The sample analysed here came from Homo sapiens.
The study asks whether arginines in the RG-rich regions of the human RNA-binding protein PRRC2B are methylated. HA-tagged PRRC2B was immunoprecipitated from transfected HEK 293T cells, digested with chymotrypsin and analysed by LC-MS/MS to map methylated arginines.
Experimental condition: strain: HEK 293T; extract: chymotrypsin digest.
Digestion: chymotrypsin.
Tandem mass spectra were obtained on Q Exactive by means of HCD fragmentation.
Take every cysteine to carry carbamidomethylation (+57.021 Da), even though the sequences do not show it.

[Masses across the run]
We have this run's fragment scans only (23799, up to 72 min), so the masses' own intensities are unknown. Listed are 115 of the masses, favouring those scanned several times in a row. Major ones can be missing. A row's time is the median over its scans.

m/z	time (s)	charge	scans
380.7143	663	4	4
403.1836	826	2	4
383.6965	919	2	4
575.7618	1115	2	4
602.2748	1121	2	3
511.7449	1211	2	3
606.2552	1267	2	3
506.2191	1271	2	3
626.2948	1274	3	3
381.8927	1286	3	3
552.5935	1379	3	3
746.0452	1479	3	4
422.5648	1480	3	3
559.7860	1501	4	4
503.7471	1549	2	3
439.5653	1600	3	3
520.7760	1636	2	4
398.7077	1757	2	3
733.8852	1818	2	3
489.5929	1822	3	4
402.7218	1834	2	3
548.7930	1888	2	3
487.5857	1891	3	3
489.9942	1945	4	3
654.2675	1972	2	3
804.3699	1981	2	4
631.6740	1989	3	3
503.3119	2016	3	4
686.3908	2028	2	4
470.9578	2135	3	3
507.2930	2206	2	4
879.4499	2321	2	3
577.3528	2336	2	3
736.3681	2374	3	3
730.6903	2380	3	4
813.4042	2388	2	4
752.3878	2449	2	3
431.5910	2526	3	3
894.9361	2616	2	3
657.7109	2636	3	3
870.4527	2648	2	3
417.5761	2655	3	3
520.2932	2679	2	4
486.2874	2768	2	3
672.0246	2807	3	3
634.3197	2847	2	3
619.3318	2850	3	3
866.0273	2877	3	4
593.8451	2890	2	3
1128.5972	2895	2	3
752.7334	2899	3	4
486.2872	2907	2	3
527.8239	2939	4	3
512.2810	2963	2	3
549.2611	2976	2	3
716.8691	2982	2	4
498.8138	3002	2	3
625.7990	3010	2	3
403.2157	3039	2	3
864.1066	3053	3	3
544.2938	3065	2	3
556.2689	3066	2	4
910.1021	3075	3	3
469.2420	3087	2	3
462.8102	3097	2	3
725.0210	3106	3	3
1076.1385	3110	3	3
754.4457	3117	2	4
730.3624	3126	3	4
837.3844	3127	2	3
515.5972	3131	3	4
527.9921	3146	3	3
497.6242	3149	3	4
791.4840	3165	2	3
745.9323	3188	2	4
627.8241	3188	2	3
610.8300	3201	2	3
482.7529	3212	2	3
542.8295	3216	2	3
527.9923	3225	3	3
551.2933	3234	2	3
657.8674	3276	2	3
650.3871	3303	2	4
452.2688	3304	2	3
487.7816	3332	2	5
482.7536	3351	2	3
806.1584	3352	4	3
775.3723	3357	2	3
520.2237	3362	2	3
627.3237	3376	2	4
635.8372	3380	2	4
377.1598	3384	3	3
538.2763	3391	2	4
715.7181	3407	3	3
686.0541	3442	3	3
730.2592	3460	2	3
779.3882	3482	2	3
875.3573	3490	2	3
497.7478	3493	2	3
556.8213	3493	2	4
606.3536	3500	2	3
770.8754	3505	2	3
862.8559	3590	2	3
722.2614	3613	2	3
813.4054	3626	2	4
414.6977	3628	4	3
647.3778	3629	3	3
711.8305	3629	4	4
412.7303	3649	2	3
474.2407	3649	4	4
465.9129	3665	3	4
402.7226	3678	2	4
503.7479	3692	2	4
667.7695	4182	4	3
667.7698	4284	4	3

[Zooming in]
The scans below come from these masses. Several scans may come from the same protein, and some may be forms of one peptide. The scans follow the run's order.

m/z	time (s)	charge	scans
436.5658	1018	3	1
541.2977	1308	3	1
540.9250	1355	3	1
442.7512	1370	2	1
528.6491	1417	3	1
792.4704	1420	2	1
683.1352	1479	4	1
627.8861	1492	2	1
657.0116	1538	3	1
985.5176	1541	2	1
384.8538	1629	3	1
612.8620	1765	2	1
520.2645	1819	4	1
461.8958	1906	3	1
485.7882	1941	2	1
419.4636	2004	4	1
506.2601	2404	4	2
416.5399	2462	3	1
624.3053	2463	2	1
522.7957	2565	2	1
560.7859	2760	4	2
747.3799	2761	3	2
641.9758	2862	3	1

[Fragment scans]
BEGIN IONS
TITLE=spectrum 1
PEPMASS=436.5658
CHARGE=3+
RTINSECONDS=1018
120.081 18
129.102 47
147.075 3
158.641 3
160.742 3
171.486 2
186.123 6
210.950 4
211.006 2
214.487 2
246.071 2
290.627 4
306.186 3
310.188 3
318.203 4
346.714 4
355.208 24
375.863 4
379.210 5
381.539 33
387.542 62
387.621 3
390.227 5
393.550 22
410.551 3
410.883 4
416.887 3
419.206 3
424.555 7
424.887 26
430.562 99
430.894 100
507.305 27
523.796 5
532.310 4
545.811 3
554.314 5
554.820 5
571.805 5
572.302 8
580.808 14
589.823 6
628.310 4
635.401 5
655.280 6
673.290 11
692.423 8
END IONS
Peptide call: EDRQSGKKRGF [high, 99%]
Protein: Heterogeneous nuclear ribonucleoprotein A3 (HNRNPA3, P51991)
Peak labels: 120.081: imm F; 186.123: internal GK; 318.203: y5 2+; 346.714: y6 2+; 355.208: y9 3+; 379.210: y3; 390.227: y7 2+; 393.550: y10 3+; 430.562: parent-H2O 3+; 430.894: parent-NH3 3+; 507.305: y4; 523.796: y9-NH3 2+; 532.310: y9 2+; 571.805: b10 2+; 589.823: y10 2+; 635.401: y5; 655.280: b6-H2O; 673.290: b6; 692.423: y6

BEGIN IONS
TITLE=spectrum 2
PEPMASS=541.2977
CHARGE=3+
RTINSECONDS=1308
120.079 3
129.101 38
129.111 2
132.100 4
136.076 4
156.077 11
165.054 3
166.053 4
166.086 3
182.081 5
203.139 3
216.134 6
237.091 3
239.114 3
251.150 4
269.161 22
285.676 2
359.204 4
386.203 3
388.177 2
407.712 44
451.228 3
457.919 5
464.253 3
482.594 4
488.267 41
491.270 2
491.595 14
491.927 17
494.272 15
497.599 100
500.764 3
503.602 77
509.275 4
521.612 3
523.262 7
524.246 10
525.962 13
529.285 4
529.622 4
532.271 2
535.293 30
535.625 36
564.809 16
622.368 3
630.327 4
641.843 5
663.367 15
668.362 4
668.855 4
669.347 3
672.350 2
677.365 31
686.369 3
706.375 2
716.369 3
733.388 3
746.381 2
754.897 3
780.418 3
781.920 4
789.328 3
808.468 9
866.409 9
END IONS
Peptide call: RAVSREDSVKPGAHL [high, 99%]
Protein: Heterogeneous nuclear ribonucleoprotein A3 (HNRNPA3, P51991)
Peak labels: 129.111: a1; 132.100: y1; 251.150: y2-H2O; 269.161: y2; 285.676: b5 2+; 407.712: b7 2+; 451.228: b8 2+; 494.272: y5; 500.764: b9 2+; 535.293: parent-H2O 3+; 535.625: parent-NH3 3+; 564.809: b10 2+; 622.368: y6; 641.843: b12 2+; 668.362: b13-H2O 2+; 668.855: b13-NH3 2+; 677.365: b13 2+; 733.388: y14 2+; 808.468: y8

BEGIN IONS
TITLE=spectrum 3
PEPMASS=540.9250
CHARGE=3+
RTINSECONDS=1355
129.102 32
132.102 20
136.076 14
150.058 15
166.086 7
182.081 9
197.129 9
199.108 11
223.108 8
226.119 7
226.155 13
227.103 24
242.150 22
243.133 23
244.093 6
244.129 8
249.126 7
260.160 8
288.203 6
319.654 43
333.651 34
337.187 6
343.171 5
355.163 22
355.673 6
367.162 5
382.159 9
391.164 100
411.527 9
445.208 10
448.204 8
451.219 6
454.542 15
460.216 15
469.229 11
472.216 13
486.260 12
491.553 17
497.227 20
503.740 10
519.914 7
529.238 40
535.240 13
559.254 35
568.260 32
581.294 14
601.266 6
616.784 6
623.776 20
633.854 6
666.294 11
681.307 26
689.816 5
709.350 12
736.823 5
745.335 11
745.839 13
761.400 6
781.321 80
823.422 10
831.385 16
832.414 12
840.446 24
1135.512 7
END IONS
Peptide call: RGEEGHDPKEPEQL [high, 99%]
Protein: Heterogeneous nuclear ribonucleoprotein A3 (HNRNPA3, P51991)
Peak labels: 132.102: y1; 199.108: internal EP-CO; 226.155: internal PK; 227.103: internal EP; 242.150: y2-H2O; 243.133: y2-NH3; 260.160: y2; 333.651: b6 2+; 343.171: b3; 355.163: internal PEQ; 382.159: b7-H2O 2+; 391.164: b7 2+; 469.229: y4-NH3; 472.216: b4; 486.260: y4; 503.740: b9 2+; 529.238: b5; 559.254: b10-H2O 2+; 568.260: b10 2+; 581.294: internal PKEPE; 616.784: b11 2+; 666.294: b6; 681.307: b12 2+; 709.350: internal PKEPEQ; 736.823: b13-NH3 2+; 745.335: b13 2+; 745.839: b13 2+ iso1; 781.321: b7; 823.422: y7-NH3; 840.446: y7; 1135.512: b10

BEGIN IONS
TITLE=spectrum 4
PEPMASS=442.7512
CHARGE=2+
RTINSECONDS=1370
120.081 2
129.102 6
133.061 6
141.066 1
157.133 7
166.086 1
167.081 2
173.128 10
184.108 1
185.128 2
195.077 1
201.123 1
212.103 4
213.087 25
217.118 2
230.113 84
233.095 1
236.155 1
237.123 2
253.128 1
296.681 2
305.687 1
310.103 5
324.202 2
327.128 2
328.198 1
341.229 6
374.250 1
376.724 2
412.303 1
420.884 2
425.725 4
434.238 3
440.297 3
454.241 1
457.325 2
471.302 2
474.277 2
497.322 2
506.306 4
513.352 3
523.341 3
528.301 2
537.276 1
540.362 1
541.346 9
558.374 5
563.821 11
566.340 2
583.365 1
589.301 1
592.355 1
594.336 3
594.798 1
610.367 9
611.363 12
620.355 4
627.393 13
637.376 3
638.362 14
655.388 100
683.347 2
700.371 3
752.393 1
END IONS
Peptide call: AIRVTNPN [high, 99%]
Protein: Large ribosomal subunit protein eL32 (RPL32, P62910)
Peak labels: 133.061: y1; 157.133: a2; 173.128: internal VT-CO; 185.128: b2; 201.123: internal VT; 212.103: y2-H2O; 213.087: y2-NH3; 230.113: y2; 324.202: b3-NH3; 327.128: y3-NH3; 328.198: b6 2+; 341.229: b3; 376.724: b7 2+; 412.303: a4; 434.238: parent-NH3 2+; 440.297: b4; 513.352: a5; 541.346: b5; 627.393: a6; 637.376: b6-H2O; 638.362: b6-NH3; 655.388: b6; 683.347: y6-NH3; 700.371: y6

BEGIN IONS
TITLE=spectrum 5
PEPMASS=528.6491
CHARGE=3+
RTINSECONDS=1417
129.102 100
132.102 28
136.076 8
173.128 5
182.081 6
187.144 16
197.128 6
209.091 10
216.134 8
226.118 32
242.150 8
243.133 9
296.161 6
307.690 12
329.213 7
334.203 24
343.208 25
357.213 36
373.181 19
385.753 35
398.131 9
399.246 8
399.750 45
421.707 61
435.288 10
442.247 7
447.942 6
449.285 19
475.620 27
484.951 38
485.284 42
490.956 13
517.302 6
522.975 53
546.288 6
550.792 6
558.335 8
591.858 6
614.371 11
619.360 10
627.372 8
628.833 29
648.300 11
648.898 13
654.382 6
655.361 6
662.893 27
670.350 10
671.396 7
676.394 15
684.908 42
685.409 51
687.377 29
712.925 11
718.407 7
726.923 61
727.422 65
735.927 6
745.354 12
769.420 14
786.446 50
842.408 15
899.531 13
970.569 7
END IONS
Peptide call: SKNRKAIVERAAQL [high, 99%]
Protein: Large ribosomal subunit protein eL32 (RPL32, P62910)
Peak labels: 132.102: y1; 216.134: b2; 242.150: y2-H2O; 243.133: y2-NH3; 307.690: b5 2+; 334.203: b6-H2O 2+; 343.208: b6 2+; 399.246: internal KNR; 399.750: b7 2+; 449.285: b8 2+; 522.975: parent-NH3 3+; 558.335: y5; 591.858: b10 2+; 614.371: b5; 627.372: b11 2+; 654.382: b12-NH3 2+; 662.893: b12 2+; 670.350: y6-NH3; 676.394: y12-NH3 2+; 684.908: y12 2+; 685.409: b6; 687.377: y6; 718.407: b13-NH3 2+; 726.923: b13 2+; 727.422: b13 2+ iso1; 769.420: y7-NH3; 786.446: y7; 899.531: y8; 970.569: y9

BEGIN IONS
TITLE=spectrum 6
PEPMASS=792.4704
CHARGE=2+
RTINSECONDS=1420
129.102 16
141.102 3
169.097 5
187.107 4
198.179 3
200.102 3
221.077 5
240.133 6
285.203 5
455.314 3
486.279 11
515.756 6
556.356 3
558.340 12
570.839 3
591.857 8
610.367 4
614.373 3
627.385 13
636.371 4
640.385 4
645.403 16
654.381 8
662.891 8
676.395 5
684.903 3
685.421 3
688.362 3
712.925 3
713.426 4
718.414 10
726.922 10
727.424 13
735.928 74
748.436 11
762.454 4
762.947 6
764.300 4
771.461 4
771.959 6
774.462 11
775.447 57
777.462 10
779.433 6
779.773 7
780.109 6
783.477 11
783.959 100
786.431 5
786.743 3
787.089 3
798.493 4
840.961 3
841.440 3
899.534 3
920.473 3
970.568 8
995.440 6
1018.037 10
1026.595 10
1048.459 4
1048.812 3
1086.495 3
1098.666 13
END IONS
Same neutral mass as scan 5, at another charge and at about the same time. The peaks in common include scan 5's b10 2+, b11 2+, b12 2+, b13 2+, y5, y8, y9 and y12 2+.
Peptide call: SKNRKAIVERAAQL [high, 99%]
Protein: Large ribosomal subunit protein eL32 (RPL32, P62910)
Peak labels: 486.279: b4; 558.340: y5; 591.857: b10 2+; 614.373: b5; 627.385: b11 2+; 654.381: b12-NH3 2+; 662.891: b12 2+; 676.395: y12-NH3 2+; 684.903: y12 2+; 685.421: b6; 718.414: b13-NH3 2+; 726.922: b13 2+; 727.424: b13 2+ iso1; 783.477: parent-H2O 2+; 783.959: parent-NH3 2+; 798.493: b7; 899.534: y8; 970.568: y9; 1026.595: b9; 1098.666: y10

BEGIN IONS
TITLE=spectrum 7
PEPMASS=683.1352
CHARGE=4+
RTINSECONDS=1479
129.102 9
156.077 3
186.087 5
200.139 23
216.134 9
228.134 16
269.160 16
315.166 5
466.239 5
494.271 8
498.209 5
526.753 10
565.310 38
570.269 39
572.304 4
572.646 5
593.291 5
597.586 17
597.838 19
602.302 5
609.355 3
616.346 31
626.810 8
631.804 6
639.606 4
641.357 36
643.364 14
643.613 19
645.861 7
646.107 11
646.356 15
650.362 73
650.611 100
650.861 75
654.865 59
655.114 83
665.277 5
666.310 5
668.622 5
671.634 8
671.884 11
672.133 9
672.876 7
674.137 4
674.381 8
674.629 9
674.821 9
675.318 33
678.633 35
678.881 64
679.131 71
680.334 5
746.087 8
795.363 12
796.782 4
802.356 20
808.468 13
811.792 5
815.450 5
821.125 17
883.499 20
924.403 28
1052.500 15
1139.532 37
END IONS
Relative to scan 2, the neutral mass is about 1107.64 Da heavier. The peaks in common include that scan's y2, y5 and y8.
Peptide call: KVDGRVVEPKRAVSREDSVKPGAHL [low, 60%]
Protein: Heterogeneous nuclear ribonucleoprotein A3 (HNRNPA3, P51991), if the peptide is right
Peak labels: 269.160: y2; 494.271: y5; 597.586: y22 4+; 597.838: y22 4+ iso1; 616.346: y17 3+; 641.357: b17 3+; 678.633: parent-H2O 4+; 678.881: parent-NH3 4+; 679.131: parent-NH3 4+ iso1; 746.087: b20 3+; 808.468: y8; 821.125: b23 3+; 883.499: b8

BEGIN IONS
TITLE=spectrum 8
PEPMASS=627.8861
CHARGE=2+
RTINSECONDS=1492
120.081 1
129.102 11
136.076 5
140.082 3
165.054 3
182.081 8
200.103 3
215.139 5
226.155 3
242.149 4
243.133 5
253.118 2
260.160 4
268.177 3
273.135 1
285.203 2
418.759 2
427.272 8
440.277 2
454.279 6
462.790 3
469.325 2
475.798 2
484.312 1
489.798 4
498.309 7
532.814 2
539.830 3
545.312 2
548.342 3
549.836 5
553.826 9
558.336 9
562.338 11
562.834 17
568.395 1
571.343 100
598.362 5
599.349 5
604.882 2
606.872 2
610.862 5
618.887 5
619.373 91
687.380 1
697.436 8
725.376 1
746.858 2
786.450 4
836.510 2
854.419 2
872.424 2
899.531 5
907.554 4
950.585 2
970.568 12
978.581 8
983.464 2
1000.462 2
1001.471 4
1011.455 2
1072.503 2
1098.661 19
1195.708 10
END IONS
Relative to scan 5, the neutral mass is about 329.17 Da lighter. Recurring here: that scan's y5, y6, y7, y8 and y9. Shifted by that mass, divided by the ion's charge: scan 5's b5 to 285.203 (b2 here), b10 2+ to 427.272 (b7 2+ here), b11 2+ to 462.790 (b8 2+ here), b12 2+ to 498.309 (b9 2+ here), b13 2+ to 562.338 (b10 2+ here).
Peptide call: RKAIVERAAQL [high, 99%]
Protein: Large ribosomal subunit protein eL32 (RPL32, P62910)
Peak labels: 200.103: internal AQ; 242.149: y2-H2O; 243.133: y2-NH3; 260.160: y2; 268.177: b2-NH3; 285.203: b2; 418.759: b7-NH3 2+; 427.272: b7 2+; 454.279: b8-NH3 2+; 462.790: b8 2+; 469.325: b4; 489.798: b9-NH3 2+; 498.309: b9 2+; 549.836: y10 2+; 553.826: b10-NH3 2+; 558.336: y5; 562.338: b10 2+; 568.395: b5; 619.373: parent-NH3 2+; 687.380: y6; 697.436: b6; 786.450: y7; 836.510: b7-NH3; 899.531: y8; 907.554: b8-NH3; 970.568: y9; 978.581: b9-NH3; 1098.661: y10

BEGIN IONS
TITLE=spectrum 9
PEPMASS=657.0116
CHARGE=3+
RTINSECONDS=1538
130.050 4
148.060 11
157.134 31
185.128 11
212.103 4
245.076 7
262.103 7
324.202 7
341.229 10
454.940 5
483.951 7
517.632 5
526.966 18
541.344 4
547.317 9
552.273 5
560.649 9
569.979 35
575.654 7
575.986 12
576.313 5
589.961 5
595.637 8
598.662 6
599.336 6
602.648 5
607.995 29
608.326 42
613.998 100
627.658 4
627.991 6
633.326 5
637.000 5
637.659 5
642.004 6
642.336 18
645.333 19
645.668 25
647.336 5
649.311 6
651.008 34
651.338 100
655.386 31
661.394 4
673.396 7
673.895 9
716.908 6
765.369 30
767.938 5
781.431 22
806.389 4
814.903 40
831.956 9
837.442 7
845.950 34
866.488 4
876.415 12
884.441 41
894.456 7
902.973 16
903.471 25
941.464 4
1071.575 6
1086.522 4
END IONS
Relative to scan 4, this peptide measures about 1084.53 Da heavier. The peaks in common include scan 4's b2, b3, b5 and b6.
Peptide call: AIRVTNPNARLRSEENE [high, 99%]
Protein: Large ribosomal subunit protein eL32 (RPL32, P62910)
Peak labels: 130.050: y1-H2O; 148.060: y1; 157.134: a2; 185.128: b2; 212.103: internal NP; 245.076: y2-NH3; 262.103: y2; 324.202: b3-NH3; 341.229: b3; 541.344: b5; 547.317: b10 2+; 552.273: y9 2+; 595.637: y15 3+; 649.311: y11-NH3 2+; 651.008: parent-H2O 3+; 651.338: parent-NH3 3+; 655.386: b6; 673.396: b12-NH3 2+; 673.895: b12-NH3 2+ iso1; 716.908: b13-NH3 2+; 765.369: y13 2+; 781.431: b14-NH3 2+; 806.389: y14-NH3 2+; 814.903: y14 2+; 845.950: b15-NH3 2+; 866.488: b8; 876.415: y7; 884.441: y15-NH3 2+; 902.973: b16-NH3 2+; 903.471: b16-NH3 2+ iso1; 1086.522: y9-NH3

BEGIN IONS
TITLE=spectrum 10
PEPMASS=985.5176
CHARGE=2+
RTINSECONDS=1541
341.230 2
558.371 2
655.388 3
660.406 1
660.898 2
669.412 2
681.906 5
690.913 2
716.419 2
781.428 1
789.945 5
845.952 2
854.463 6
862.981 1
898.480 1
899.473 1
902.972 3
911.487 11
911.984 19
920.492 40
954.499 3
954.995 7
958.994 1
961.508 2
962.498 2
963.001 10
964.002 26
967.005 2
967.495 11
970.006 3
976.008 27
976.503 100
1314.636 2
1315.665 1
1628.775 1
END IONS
Peptide call: AIRVTNPNARLRSEENE isolated at M+1 [fairly high, 90%]
Protein: Large ribosomal subunit protein eL32 (RPL32, P62910)
Peak labels: 341.230: b3; 655.388: b6; 681.906: b12 2+; 716.419: b13-H2O 2+; 781.428: b14-NH3 2+; 789.945: b14 2+; 845.952: b15-NH3 2+; 854.463: b15 2+; 902.972: b16-NH3 2+; 911.487: b16 2+; 911.984: b16 2+ iso1; 920.492: b9-NH3; 976.008: parent-H2O 2+; 976.503: parent-NH3 2+; 1314.636: y11

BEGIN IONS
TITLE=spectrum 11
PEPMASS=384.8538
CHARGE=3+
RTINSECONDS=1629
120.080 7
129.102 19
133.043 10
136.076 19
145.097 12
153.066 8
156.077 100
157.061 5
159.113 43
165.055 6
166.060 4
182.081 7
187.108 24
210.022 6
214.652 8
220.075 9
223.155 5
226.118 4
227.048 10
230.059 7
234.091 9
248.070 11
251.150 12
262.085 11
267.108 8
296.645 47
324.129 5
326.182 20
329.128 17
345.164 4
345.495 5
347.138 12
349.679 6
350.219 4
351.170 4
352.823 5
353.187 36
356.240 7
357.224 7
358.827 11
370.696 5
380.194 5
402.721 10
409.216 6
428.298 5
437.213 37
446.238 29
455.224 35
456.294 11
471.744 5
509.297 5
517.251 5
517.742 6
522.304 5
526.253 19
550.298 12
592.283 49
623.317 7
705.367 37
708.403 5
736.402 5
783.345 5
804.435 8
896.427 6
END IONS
Peptide call: TCSVLHEGLH [high, 99%]
Peak labels: 133.043: imm C(cam); 156.077: y1; 159.113: internal SV-CO; 187.108: internal SV; 220.075: internal CS-CO; 230.059: internal CS-H2O; 234.091: a2; 248.070: internal CS; 251.150: y2-H2O; 262.085: b2; 267.108: internal HE; 296.645: y5 2+; 324.129: internal HEG; 326.182: y3; 329.128: internal CSV-H2O; 347.138: internal CSV; 350.219: internal VLH; 351.170: y9 3+; 353.187: y6 2+; 380.194: internal LHE; 402.721: y7 2+; 437.213: y4-H2O; 446.238: y8 2+; 455.224: y4; 517.251: y9-H2O 2+; 526.253: y9 2+; 592.283: y5; 705.367: y6; 804.435: y7

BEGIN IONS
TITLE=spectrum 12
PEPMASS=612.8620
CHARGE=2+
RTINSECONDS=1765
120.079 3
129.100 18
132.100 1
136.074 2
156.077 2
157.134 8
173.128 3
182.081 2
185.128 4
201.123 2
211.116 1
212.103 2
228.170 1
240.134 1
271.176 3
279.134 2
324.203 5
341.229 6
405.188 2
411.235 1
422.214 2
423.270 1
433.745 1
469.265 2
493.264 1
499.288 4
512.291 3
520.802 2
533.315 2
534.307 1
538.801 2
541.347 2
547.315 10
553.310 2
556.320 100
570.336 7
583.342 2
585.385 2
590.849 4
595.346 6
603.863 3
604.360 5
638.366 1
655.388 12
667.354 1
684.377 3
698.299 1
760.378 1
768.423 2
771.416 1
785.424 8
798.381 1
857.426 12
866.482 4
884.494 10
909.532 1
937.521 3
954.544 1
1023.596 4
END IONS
Against scan 4, this peptide measures about 340.22 Da heavier. Recurring here: scan 4's b2, b3, b5 and b6. Moved by the same mass: that scan's y2 to 570.336 (y5 here).
Peptide call: AIRVTNPNARL [high, 99%]
Protein: Large ribosomal subunit protein eL32 (RPL32, P62910)
Peak labels: 132.100: y1; 157.134: a2; 185.128: b2; 271.176: b5 2+; 324.203: b3-NH3; 341.229: b3; 423.270: b4-NH3; 433.745: b8 2+; 469.265: b9 2+; 512.291: y9-NH3 2+; 520.802: y9 2+; 538.801: b10-NH3 2+; 541.347: b5; 547.315: b10 2+; 553.310: y5-NH3; 570.336: y5; 603.863: parent-H2O 2+; 638.366: b6-NH3; 655.388: b6; 667.354: y6-NH3; 684.377: y6; 785.424: y7; 866.482: b8; 884.494: y8; 909.532: a9; 937.521: b9

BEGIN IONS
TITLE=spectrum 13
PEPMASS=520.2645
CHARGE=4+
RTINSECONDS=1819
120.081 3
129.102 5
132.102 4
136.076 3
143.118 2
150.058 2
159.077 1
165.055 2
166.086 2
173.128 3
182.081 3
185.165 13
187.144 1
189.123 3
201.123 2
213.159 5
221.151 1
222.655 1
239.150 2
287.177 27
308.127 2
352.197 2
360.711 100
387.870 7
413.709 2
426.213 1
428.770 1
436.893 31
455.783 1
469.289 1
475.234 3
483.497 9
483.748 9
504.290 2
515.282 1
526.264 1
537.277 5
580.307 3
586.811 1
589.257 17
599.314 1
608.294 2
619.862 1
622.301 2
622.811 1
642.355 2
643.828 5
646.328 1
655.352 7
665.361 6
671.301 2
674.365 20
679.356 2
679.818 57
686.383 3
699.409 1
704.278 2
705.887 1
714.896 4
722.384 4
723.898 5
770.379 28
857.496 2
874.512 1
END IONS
Peptide call: VRNVADDTRSEDLRREF [high, 99%]
Protein: Serine/arginine-rich splicing factor 10 (SRSF10, O75494)
Peak labels: 120.081: b2-NH3 2+; 166.086: y1; 239.150: b2-NH3; 352.197: y5-NH3 2+; 360.711: y5 2+; 436.893: y10 3+; 469.289: b4; 475.234: y11 3+; 526.264: y8 2+; 608.294: y15 3+; 622.301: b11 2+; 646.328: y10-NH3 2+; 655.352: b6; 671.301: b12-NH3 2+; 679.818: b12 2+; 770.379: b7

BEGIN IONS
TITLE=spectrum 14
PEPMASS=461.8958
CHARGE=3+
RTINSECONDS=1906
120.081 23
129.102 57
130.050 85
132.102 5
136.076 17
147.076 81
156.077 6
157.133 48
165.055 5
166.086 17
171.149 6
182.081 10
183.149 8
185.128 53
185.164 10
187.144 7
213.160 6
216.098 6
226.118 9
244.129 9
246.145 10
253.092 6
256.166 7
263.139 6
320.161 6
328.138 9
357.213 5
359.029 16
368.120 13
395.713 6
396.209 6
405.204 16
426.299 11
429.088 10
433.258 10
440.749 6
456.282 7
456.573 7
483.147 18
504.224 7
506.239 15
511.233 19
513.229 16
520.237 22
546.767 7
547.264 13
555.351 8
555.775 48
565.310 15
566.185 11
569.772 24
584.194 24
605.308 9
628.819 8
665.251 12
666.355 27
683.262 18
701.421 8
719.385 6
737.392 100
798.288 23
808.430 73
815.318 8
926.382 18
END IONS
Peptide call: DDHDTVDKIVVQ [high, 99%]
Protein: Heterogeneous nuclear ribonucleoprotein A3 (HNRNPA3, P51991)
Peak labels: 130.050: y1-NH3; 147.076: y1; 246.145: y2; 357.213: internal DKI; 368.120: b3; 456.282: internal VDKI; 483.147: b4; 511.233: b9-H2O 2+; 520.237: b9 2+; 566.185: b5-H2O; 569.772: b10 2+; 584.194: b5; 665.251: b6-H2O; 683.262: b6; 701.421: y6; 798.288: b7; 926.382: b8

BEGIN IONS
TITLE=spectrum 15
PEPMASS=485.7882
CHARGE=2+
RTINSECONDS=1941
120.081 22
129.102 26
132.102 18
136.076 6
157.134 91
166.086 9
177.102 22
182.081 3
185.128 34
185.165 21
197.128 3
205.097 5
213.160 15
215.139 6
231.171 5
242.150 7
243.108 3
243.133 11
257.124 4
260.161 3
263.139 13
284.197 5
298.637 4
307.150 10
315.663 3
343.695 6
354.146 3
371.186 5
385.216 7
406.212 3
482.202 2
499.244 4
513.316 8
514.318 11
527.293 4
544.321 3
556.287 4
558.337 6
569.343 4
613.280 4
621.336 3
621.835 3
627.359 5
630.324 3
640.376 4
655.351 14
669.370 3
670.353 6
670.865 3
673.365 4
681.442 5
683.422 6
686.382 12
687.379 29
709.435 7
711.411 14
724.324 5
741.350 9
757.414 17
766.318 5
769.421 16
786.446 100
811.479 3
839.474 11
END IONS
Against scan 8, this peptide measures about 284.20 Da lighter. Recurring here: scan 8's y2, y5, y6 and y7. Moved by the same mass: that scan's b4 to 185.128 (b2 here), b5 to 284.197 (b3 here).
Peptide call: AIVERAAQL [high, 99%]
Protein: Large ribosomal subunit protein eL32 (RPL32, P62910)
Peak labels: 132.102: y1; 157.134: a2; 185.128: b2; 185.165: internal IV-CO; 213.160: internal IV; 242.150: y2-H2O; 243.133: y2-NH3; 260.161: y2; 284.197: b3; 558.337: y5; 569.343: b5; 640.376: b6; 669.370: y6-H2O; 670.353: y6-NH3; 683.422: a7; 687.379: y6; 711.411: b7; 769.421: y7-NH3; 786.446: y7; 811.479: a8; 839.474: b8

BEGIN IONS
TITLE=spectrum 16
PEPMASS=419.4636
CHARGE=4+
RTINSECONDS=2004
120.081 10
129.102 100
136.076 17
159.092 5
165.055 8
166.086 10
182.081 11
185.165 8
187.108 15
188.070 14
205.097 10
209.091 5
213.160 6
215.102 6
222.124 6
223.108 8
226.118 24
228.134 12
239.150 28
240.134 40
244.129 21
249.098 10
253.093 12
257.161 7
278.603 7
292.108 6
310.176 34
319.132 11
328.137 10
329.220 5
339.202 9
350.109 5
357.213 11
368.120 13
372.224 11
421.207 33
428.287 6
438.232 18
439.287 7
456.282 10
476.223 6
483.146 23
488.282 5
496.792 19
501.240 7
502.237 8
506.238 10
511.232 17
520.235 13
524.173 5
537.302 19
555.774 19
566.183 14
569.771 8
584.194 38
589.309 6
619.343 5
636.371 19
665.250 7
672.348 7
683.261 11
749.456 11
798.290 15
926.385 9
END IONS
Compared with scan 14, this peptide measures about 291.16 Da heavier. Shared peaks include that scan's b3, b4, b5, b6, b7, b8, b9 2+ and b10 2+. Moved by the same mass: that scan's y1 to 438.232 (y3 here), y2 to 537.302 (y4 here).
Peptide call: DDHDTVDKIVVQKY [high, 99%]
Protein: Heterogeneous nuclear ribonucleoprotein A3 (HNRNPA3, P51991)
Peak labels: 136.076: imm Y; 182.081: y1; 185.165: internal IV-CO; 187.108: internal VD-CO; 213.160: internal IV; 215.102: internal VD; 228.134: internal VQ; 244.129: internal DK; 253.093: internal DH; 257.161: internal QK; 310.176: y2; 350.109: b3-H2O; 357.213: internal DKI; 368.120: b3; 421.207: y3-NH3; 438.232: y3; 456.282: internal VDKI; 483.146: b4; 488.282: y8-NH3 2+; 496.792: y8 2+; 511.232: b9-H2O 2+; 520.235: b9 2+; 537.302: y4; 566.183: b5-H2O; 569.771: b10 2+; 584.194: b5; 619.343: y5-NH3; 636.371: y5; 665.250: b6-H2O; 683.261: b6; 749.456: y6; 798.290: b7; 926.385: b8

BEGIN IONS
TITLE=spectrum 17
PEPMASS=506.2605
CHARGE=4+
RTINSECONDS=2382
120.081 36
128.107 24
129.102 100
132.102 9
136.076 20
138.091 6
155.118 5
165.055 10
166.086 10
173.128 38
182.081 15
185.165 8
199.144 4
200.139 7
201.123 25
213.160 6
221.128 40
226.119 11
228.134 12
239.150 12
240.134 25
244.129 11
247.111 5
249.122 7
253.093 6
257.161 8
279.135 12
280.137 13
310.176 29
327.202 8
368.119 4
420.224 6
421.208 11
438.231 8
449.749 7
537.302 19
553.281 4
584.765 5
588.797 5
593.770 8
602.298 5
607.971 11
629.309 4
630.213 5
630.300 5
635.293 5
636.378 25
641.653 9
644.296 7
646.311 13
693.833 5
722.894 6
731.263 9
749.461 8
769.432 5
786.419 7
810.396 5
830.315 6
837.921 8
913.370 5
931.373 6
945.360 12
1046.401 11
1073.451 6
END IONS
Compared with scan 16, this peptide measures about 347.19 Da heavier. The peaks in common include scan 16's y1, y2, y3, y4, y5 and y6. Moved by the same mass, divided by the ion's charge: that scan's b5 to 931.373 (b8 here), b9 2+ to 693.833 (b12 2+ here).
Peptide call: VTFDDHDTVDKIVVQKY [high, 99%]
Protein: Heterogeneous nuclear ribonucleoprotein A3 (HNRNPA3, P51991)
Peak labels: 120.081: imm F; 136.076: imm Y; 173.128: a2; 182.081: y1; 201.123: b2; 310.176: y2; 327.202: internal VVQ; 368.119: internal DDH; 420.224: y3-H2O; 421.208: y3-NH3; 438.231: y3; 537.302: y4; 607.971: y15 3+; 636.378: y5; 641.653: y16 3+; 693.833: b12 2+; 722.894: y12 2+; 749.461: y6; 837.921: y14 2+; 913.370: b8-H2O; 931.373: b8

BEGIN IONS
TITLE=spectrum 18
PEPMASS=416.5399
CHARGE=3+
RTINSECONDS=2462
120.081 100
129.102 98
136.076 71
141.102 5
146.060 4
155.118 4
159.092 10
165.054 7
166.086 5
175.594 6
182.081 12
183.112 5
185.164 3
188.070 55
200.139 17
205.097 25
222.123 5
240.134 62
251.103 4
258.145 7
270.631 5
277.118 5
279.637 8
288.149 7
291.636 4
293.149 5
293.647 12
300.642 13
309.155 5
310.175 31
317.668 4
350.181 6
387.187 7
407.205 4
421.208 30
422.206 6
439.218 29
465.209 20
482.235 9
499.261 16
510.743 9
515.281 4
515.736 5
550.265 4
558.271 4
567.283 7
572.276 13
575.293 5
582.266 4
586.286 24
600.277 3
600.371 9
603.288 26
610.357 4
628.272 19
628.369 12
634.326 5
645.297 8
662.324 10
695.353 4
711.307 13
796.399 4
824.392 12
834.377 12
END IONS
Peptide call: NLRDYFEKY [high, 99%]
Protein: Heterogeneous nuclear ribonucleoprotein A3 (HNRNPA3, P51991)
Peak labels: 120.081: imm F; 136.076: imm Y; 182.081: y1; 200.139: a2; 240.134: internal EK-H2O; 258.145: internal EK; 277.118: internal FE; 293.149: y2-NH3; 293.647: y4 2+; 310.175: y2; 421.208: y3-H2O; 439.218: y3; 482.235: b4-NH3; 499.261: b4; 510.743: y7 2+; 567.283: y8 2+; 582.266: internal RDYF; 586.286: y4; 634.326: a5; 645.297: b5-NH3; 662.324: b5

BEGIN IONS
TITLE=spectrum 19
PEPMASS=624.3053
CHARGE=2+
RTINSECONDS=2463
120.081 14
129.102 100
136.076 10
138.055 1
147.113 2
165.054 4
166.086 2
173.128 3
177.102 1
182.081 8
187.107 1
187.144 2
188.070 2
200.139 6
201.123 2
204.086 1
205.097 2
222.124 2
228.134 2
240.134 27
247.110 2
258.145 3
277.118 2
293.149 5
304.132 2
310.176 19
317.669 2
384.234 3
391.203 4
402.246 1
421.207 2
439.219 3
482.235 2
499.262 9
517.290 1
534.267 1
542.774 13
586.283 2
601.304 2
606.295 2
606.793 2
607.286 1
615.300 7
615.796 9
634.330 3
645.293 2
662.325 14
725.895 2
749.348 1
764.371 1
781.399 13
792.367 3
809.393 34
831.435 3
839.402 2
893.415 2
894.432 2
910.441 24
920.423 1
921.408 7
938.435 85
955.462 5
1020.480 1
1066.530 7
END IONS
The same neutral mass as scan 18, at another charge and at about the same time. Recurring here: that scan's b4, b5, y1, y2, y3 and y4.
Peptide call: NLRDYFEKY [high, 99%]
Protein: Heterogeneous nuclear ribonucleoprotein A3 (HNRNPA3, P51991)
Peak labels: 120.081: imm F; 136.076: imm Y; 182.081: y1; 200.139: a2; 228.134: b2; 240.134: internal EK-H2O; 258.145: internal EK; 277.118: internal FE; 293.149: y2-NH3; 310.176: y2; 384.234: b3; 421.207: y3-H2O; 439.219: y3; 482.235: b4-NH3; 499.262: b4; 586.283: y4; 615.300: parent-H2O 2+; 615.796: parent-NH3 2+; 634.330: a5; 645.293: b5-NH3; 662.325: b5; 749.348: y5; 781.399: a6; 792.367: b6-NH3; 809.393: b6; 910.441: a7; 920.423: b7-H2O; 921.408: b7-NH3; 938.435: b7; 1020.480: y7; 1066.530: b8

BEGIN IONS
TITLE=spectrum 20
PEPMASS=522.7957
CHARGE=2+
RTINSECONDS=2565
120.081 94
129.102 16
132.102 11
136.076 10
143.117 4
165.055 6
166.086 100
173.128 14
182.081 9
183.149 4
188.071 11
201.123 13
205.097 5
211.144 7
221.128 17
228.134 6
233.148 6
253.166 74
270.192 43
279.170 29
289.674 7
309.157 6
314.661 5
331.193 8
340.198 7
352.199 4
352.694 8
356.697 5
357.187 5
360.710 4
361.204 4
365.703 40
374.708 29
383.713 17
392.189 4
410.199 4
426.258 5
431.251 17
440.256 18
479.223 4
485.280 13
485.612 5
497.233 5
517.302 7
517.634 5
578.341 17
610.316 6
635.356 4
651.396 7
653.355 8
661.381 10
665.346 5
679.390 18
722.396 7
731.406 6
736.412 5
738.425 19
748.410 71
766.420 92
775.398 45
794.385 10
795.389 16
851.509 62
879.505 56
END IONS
Peptide call: LRPPNTSLF [high, 99%]
Protein: Serine/arginine-rich splicing factor 10 (SRSF10, O75494)
Peak labels: 120.081: imm F; 166.086: y1; 173.128: internal SL-CO; 201.123: internal SL; 253.166: b2-NH3; 270.192: b2; 279.170: y2; 289.674: b5 2+; 309.157: internal PPN; 331.193: b6-H2O 2+; 340.198: b6 2+; 374.708: b7-H2O 2+; 383.713: b7 2+; 431.251: b8-H2O 2+; 440.256: b8 2+; 497.233: internal PPNTS; 578.341: b5; 610.316: internal PPNTSL; 651.396: a6; 661.381: b6-H2O; 679.390: b6; 738.425: a7; 748.410: b7-H2O; 766.420: b7; 775.398: y7; 851.509: a8; 879.505: b8

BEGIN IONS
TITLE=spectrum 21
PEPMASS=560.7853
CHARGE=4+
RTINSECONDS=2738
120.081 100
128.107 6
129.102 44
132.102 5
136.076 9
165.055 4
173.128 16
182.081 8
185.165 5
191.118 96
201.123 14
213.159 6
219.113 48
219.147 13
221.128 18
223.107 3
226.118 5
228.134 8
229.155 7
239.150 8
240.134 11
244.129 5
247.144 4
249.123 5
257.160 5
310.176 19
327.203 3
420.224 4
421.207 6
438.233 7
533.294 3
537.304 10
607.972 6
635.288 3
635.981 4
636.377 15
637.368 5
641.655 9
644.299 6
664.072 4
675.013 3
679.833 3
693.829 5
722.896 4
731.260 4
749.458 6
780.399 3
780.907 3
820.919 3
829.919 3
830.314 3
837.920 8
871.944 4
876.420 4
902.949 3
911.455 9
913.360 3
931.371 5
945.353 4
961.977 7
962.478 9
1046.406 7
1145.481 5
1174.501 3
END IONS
Against scan 17, this peptide measures about 218.10 Da heavier. Recurring here: scan 17's y3, y4, y5, y6, y12 2+, y14 2+, y15 3+ and y16 3+.
Peptide call: AFVTFDDHDTVDKIVVQKY [high, 99%]
Protein: Heterogeneous nuclear ribonucleoprotein A3 (HNRNPA3, P51991)
Peak labels: 120.081: imm F; 136.076: imm Y; 173.128: internal VT-CO; 182.081: y1; 185.165: internal IV-CO; 191.118: a2; 201.123: internal VT; 213.159: internal IV; 219.113: b2; 219.147: internal FV-CO; 221.128: internal TF-CO; 228.134: internal VQ; 244.129: internal DK; 247.144: internal FV; 249.123: internal TF; 257.160: internal QK; 310.176: y2; 327.203: internal VVQ; 420.224: y3-H2O; 421.207: y3-NH3; 438.233: y3; 537.304: y4; 607.972: y15 3+; 636.377: y5; 641.655: y16 3+; 722.896: y12 2+; 749.458: y6; 837.920: y14 2+; 902.949: y15-NH3 2+; 911.455: y15 2+; 961.977: y16 2+; 962.478: y16 2+ iso1

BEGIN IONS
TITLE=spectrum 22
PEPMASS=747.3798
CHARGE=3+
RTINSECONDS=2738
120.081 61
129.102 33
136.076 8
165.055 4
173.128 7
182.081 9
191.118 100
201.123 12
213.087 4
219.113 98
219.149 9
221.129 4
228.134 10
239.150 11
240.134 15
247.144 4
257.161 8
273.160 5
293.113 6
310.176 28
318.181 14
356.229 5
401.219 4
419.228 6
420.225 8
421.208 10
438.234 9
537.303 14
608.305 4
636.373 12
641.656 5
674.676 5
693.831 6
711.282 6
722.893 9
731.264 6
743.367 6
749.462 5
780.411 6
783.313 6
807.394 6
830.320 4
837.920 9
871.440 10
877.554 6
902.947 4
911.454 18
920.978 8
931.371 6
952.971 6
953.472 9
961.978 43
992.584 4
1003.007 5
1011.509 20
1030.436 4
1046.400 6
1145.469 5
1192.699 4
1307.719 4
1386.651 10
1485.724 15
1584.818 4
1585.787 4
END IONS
Same neutral mass as scan 21, at another charge and at about the same time. The peaks in common include scan 21's y4, y5, y6, y12 2+, y14 2+, y15 2+, y16 2+ and y16 3+.
Peptide call: AFVTFDDHDTVDKIVVQKY [high, 99%]
Protein: Heterogeneous nuclear ribonucleoprotein A3 (HNRNPA3, P51991)
Peak labels: 120.081: imm F; 136.076: imm Y; 173.128: internal VT-CO; 182.081: y1; 191.118: a2; 201.123: internal VT; 219.113: b2; 219.149: internal FV-CO; 228.134: internal VQ; 247.144: internal FV; 257.161: internal QK; 310.176: y2; 318.181: b3; 356.229: internal VQK; 401.219: b4-H2O; 419.228: b4; 420.225: y3-H2O; 421.208: y3-NH3; 438.234: y3; 537.303: y4; 636.373: y5; 641.656: y16 3+; 674.676: y17 3+; 722.893: y12 2+; 749.462: y6; 780.411: y13 2+; 837.920: y14 2+; 877.554: y7; 902.947: y15-NH3 2+; 911.454: y15 2+; 952.971: y16-H2O 2+; 953.472: y16-NH3 2+; 961.978: y16 2+; 992.584: y8; 1003.007: y17-NH3 2+; 1011.509: y17 2+; 1192.699: y10; 1307.719: y11

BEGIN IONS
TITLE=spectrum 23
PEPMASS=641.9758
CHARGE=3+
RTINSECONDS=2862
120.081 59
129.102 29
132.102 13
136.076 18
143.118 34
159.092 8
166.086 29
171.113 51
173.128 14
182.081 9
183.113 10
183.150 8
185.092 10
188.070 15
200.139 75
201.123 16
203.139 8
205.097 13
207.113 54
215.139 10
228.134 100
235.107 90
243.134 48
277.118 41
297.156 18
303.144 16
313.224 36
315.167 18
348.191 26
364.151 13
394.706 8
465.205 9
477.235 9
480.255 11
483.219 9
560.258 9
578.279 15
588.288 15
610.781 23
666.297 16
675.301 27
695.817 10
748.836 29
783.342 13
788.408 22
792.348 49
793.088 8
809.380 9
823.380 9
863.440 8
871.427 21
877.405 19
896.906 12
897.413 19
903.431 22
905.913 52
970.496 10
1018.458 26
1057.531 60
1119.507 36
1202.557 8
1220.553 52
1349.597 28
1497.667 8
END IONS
Peptide call: IGGLSFETTDDSLREHF [high, 99%]
Protein: Heterogeneous nuclear ribonucleoprotein A3 (HNRNPA3, P51991)
Peak labels: 120.081: imm F; 143.118: a2; 166.086: y1; 171.113: b2; 173.128: internal LS-CO; 183.113: internal LS-H2O; 200.139: a3; 201.123: internal LS; 207.113: internal SF-CO; 228.134: b3; 235.107: internal SF; 277.118: internal FE; 303.144: y2; 315.167: internal GGLS; 348.191: internal LSF; 364.151: internal SFE; 394.706: y6 2+; 477.235: internal LSFE; 560.258: y9 2+; 588.288: y4; 610.781: y10 2+; 666.297: y11-H2O 2+; 675.301: y11 2+; 748.836: y12 2+; 783.342: y13-H2O 2+; 788.408: y6; 792.348: y13 2+; 877.405: y15 2+; 896.906: y16-H2O 2+; 897.413: y16-H2O 2+ iso1; 903.431: y7; 905.913: y16 2+; 1018.458: y8; 1119.507: y9; 1220.553: y10; 1349.597: y11

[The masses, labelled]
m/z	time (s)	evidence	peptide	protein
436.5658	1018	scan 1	EDRQSGKKRGF	HNRNPA3
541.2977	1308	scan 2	RAVSREDSVKPGAHL	HNRNPA3
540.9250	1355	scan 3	RGEEGHDPKEPEQL	HNRNPA3
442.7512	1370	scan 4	AIRVTNPN	RPL32
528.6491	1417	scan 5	SKNRKAIVERAAQL	RPL32
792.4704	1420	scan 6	SKNRKAIVERAAQL	RPL32
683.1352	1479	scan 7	KVDGRVVEPKRAVSREDSVKPGAHL (uncertain)	HNRNPA3, if the peptide is right
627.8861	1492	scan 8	RKAIVERAAQL	RPL32
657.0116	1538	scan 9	AIRVTNPNARLRSEENE	RPL32
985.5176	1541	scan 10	AIRVTNPNARLRSEENE isolated at M+1	RPL32
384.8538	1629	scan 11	TCSVLHEGLH	-
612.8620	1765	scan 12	AIRVTNPNARL	RPL32
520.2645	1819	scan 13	VRNVADDTRSEDLRREF	SRSF10
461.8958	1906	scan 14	DDHDTVDKIVVQ	HNRNPA3
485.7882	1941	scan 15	AIVERAAQL	RPL32
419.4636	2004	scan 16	DDHDTVDKIVVQKY	HNRNPA3
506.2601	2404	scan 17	VTFDDHDTVDKIVVQKY	HNRNPA3
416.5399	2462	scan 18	NLRDYFEKY	HNRNPA3
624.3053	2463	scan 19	NLRDYFEKY	HNRNPA3
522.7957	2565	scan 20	LRPPNTSLF	SRSF10
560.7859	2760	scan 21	AFVTFDDHDTVDKIVVQKY	HNRNPA3
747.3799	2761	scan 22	AFVTFDDHDTVDKIVVQKY	HNRNPA3
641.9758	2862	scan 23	IGGLSFETTDDSLREHF	HNRNPA3

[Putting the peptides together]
- Scans 1, 2, 3, 14, 16, 17, 18, 19, 21, 22 and 23: 9 peptides of Heterogeneous nuclear ribonucleoprotein A3 (HNRNPA3, P51991). These scans cover residues 21-34, 39-55, 109-123, 141-149 and 159-188 of its 378 residues. Scan 7 may belong here too.
- Scans 4, 5, 6, 8, 9, 10, 12 and 15: 6 peptides of Large ribosomal subunit protein eL32 (RPL32, P62910). These scans cover residues 105-135 of its 135 residues.
- Scans 13 and 20: 2 peptides of Serine/arginine-rich splicing factor 10 (SRSF10, O75494). These scans cover residues 5-30 of its 262 residues.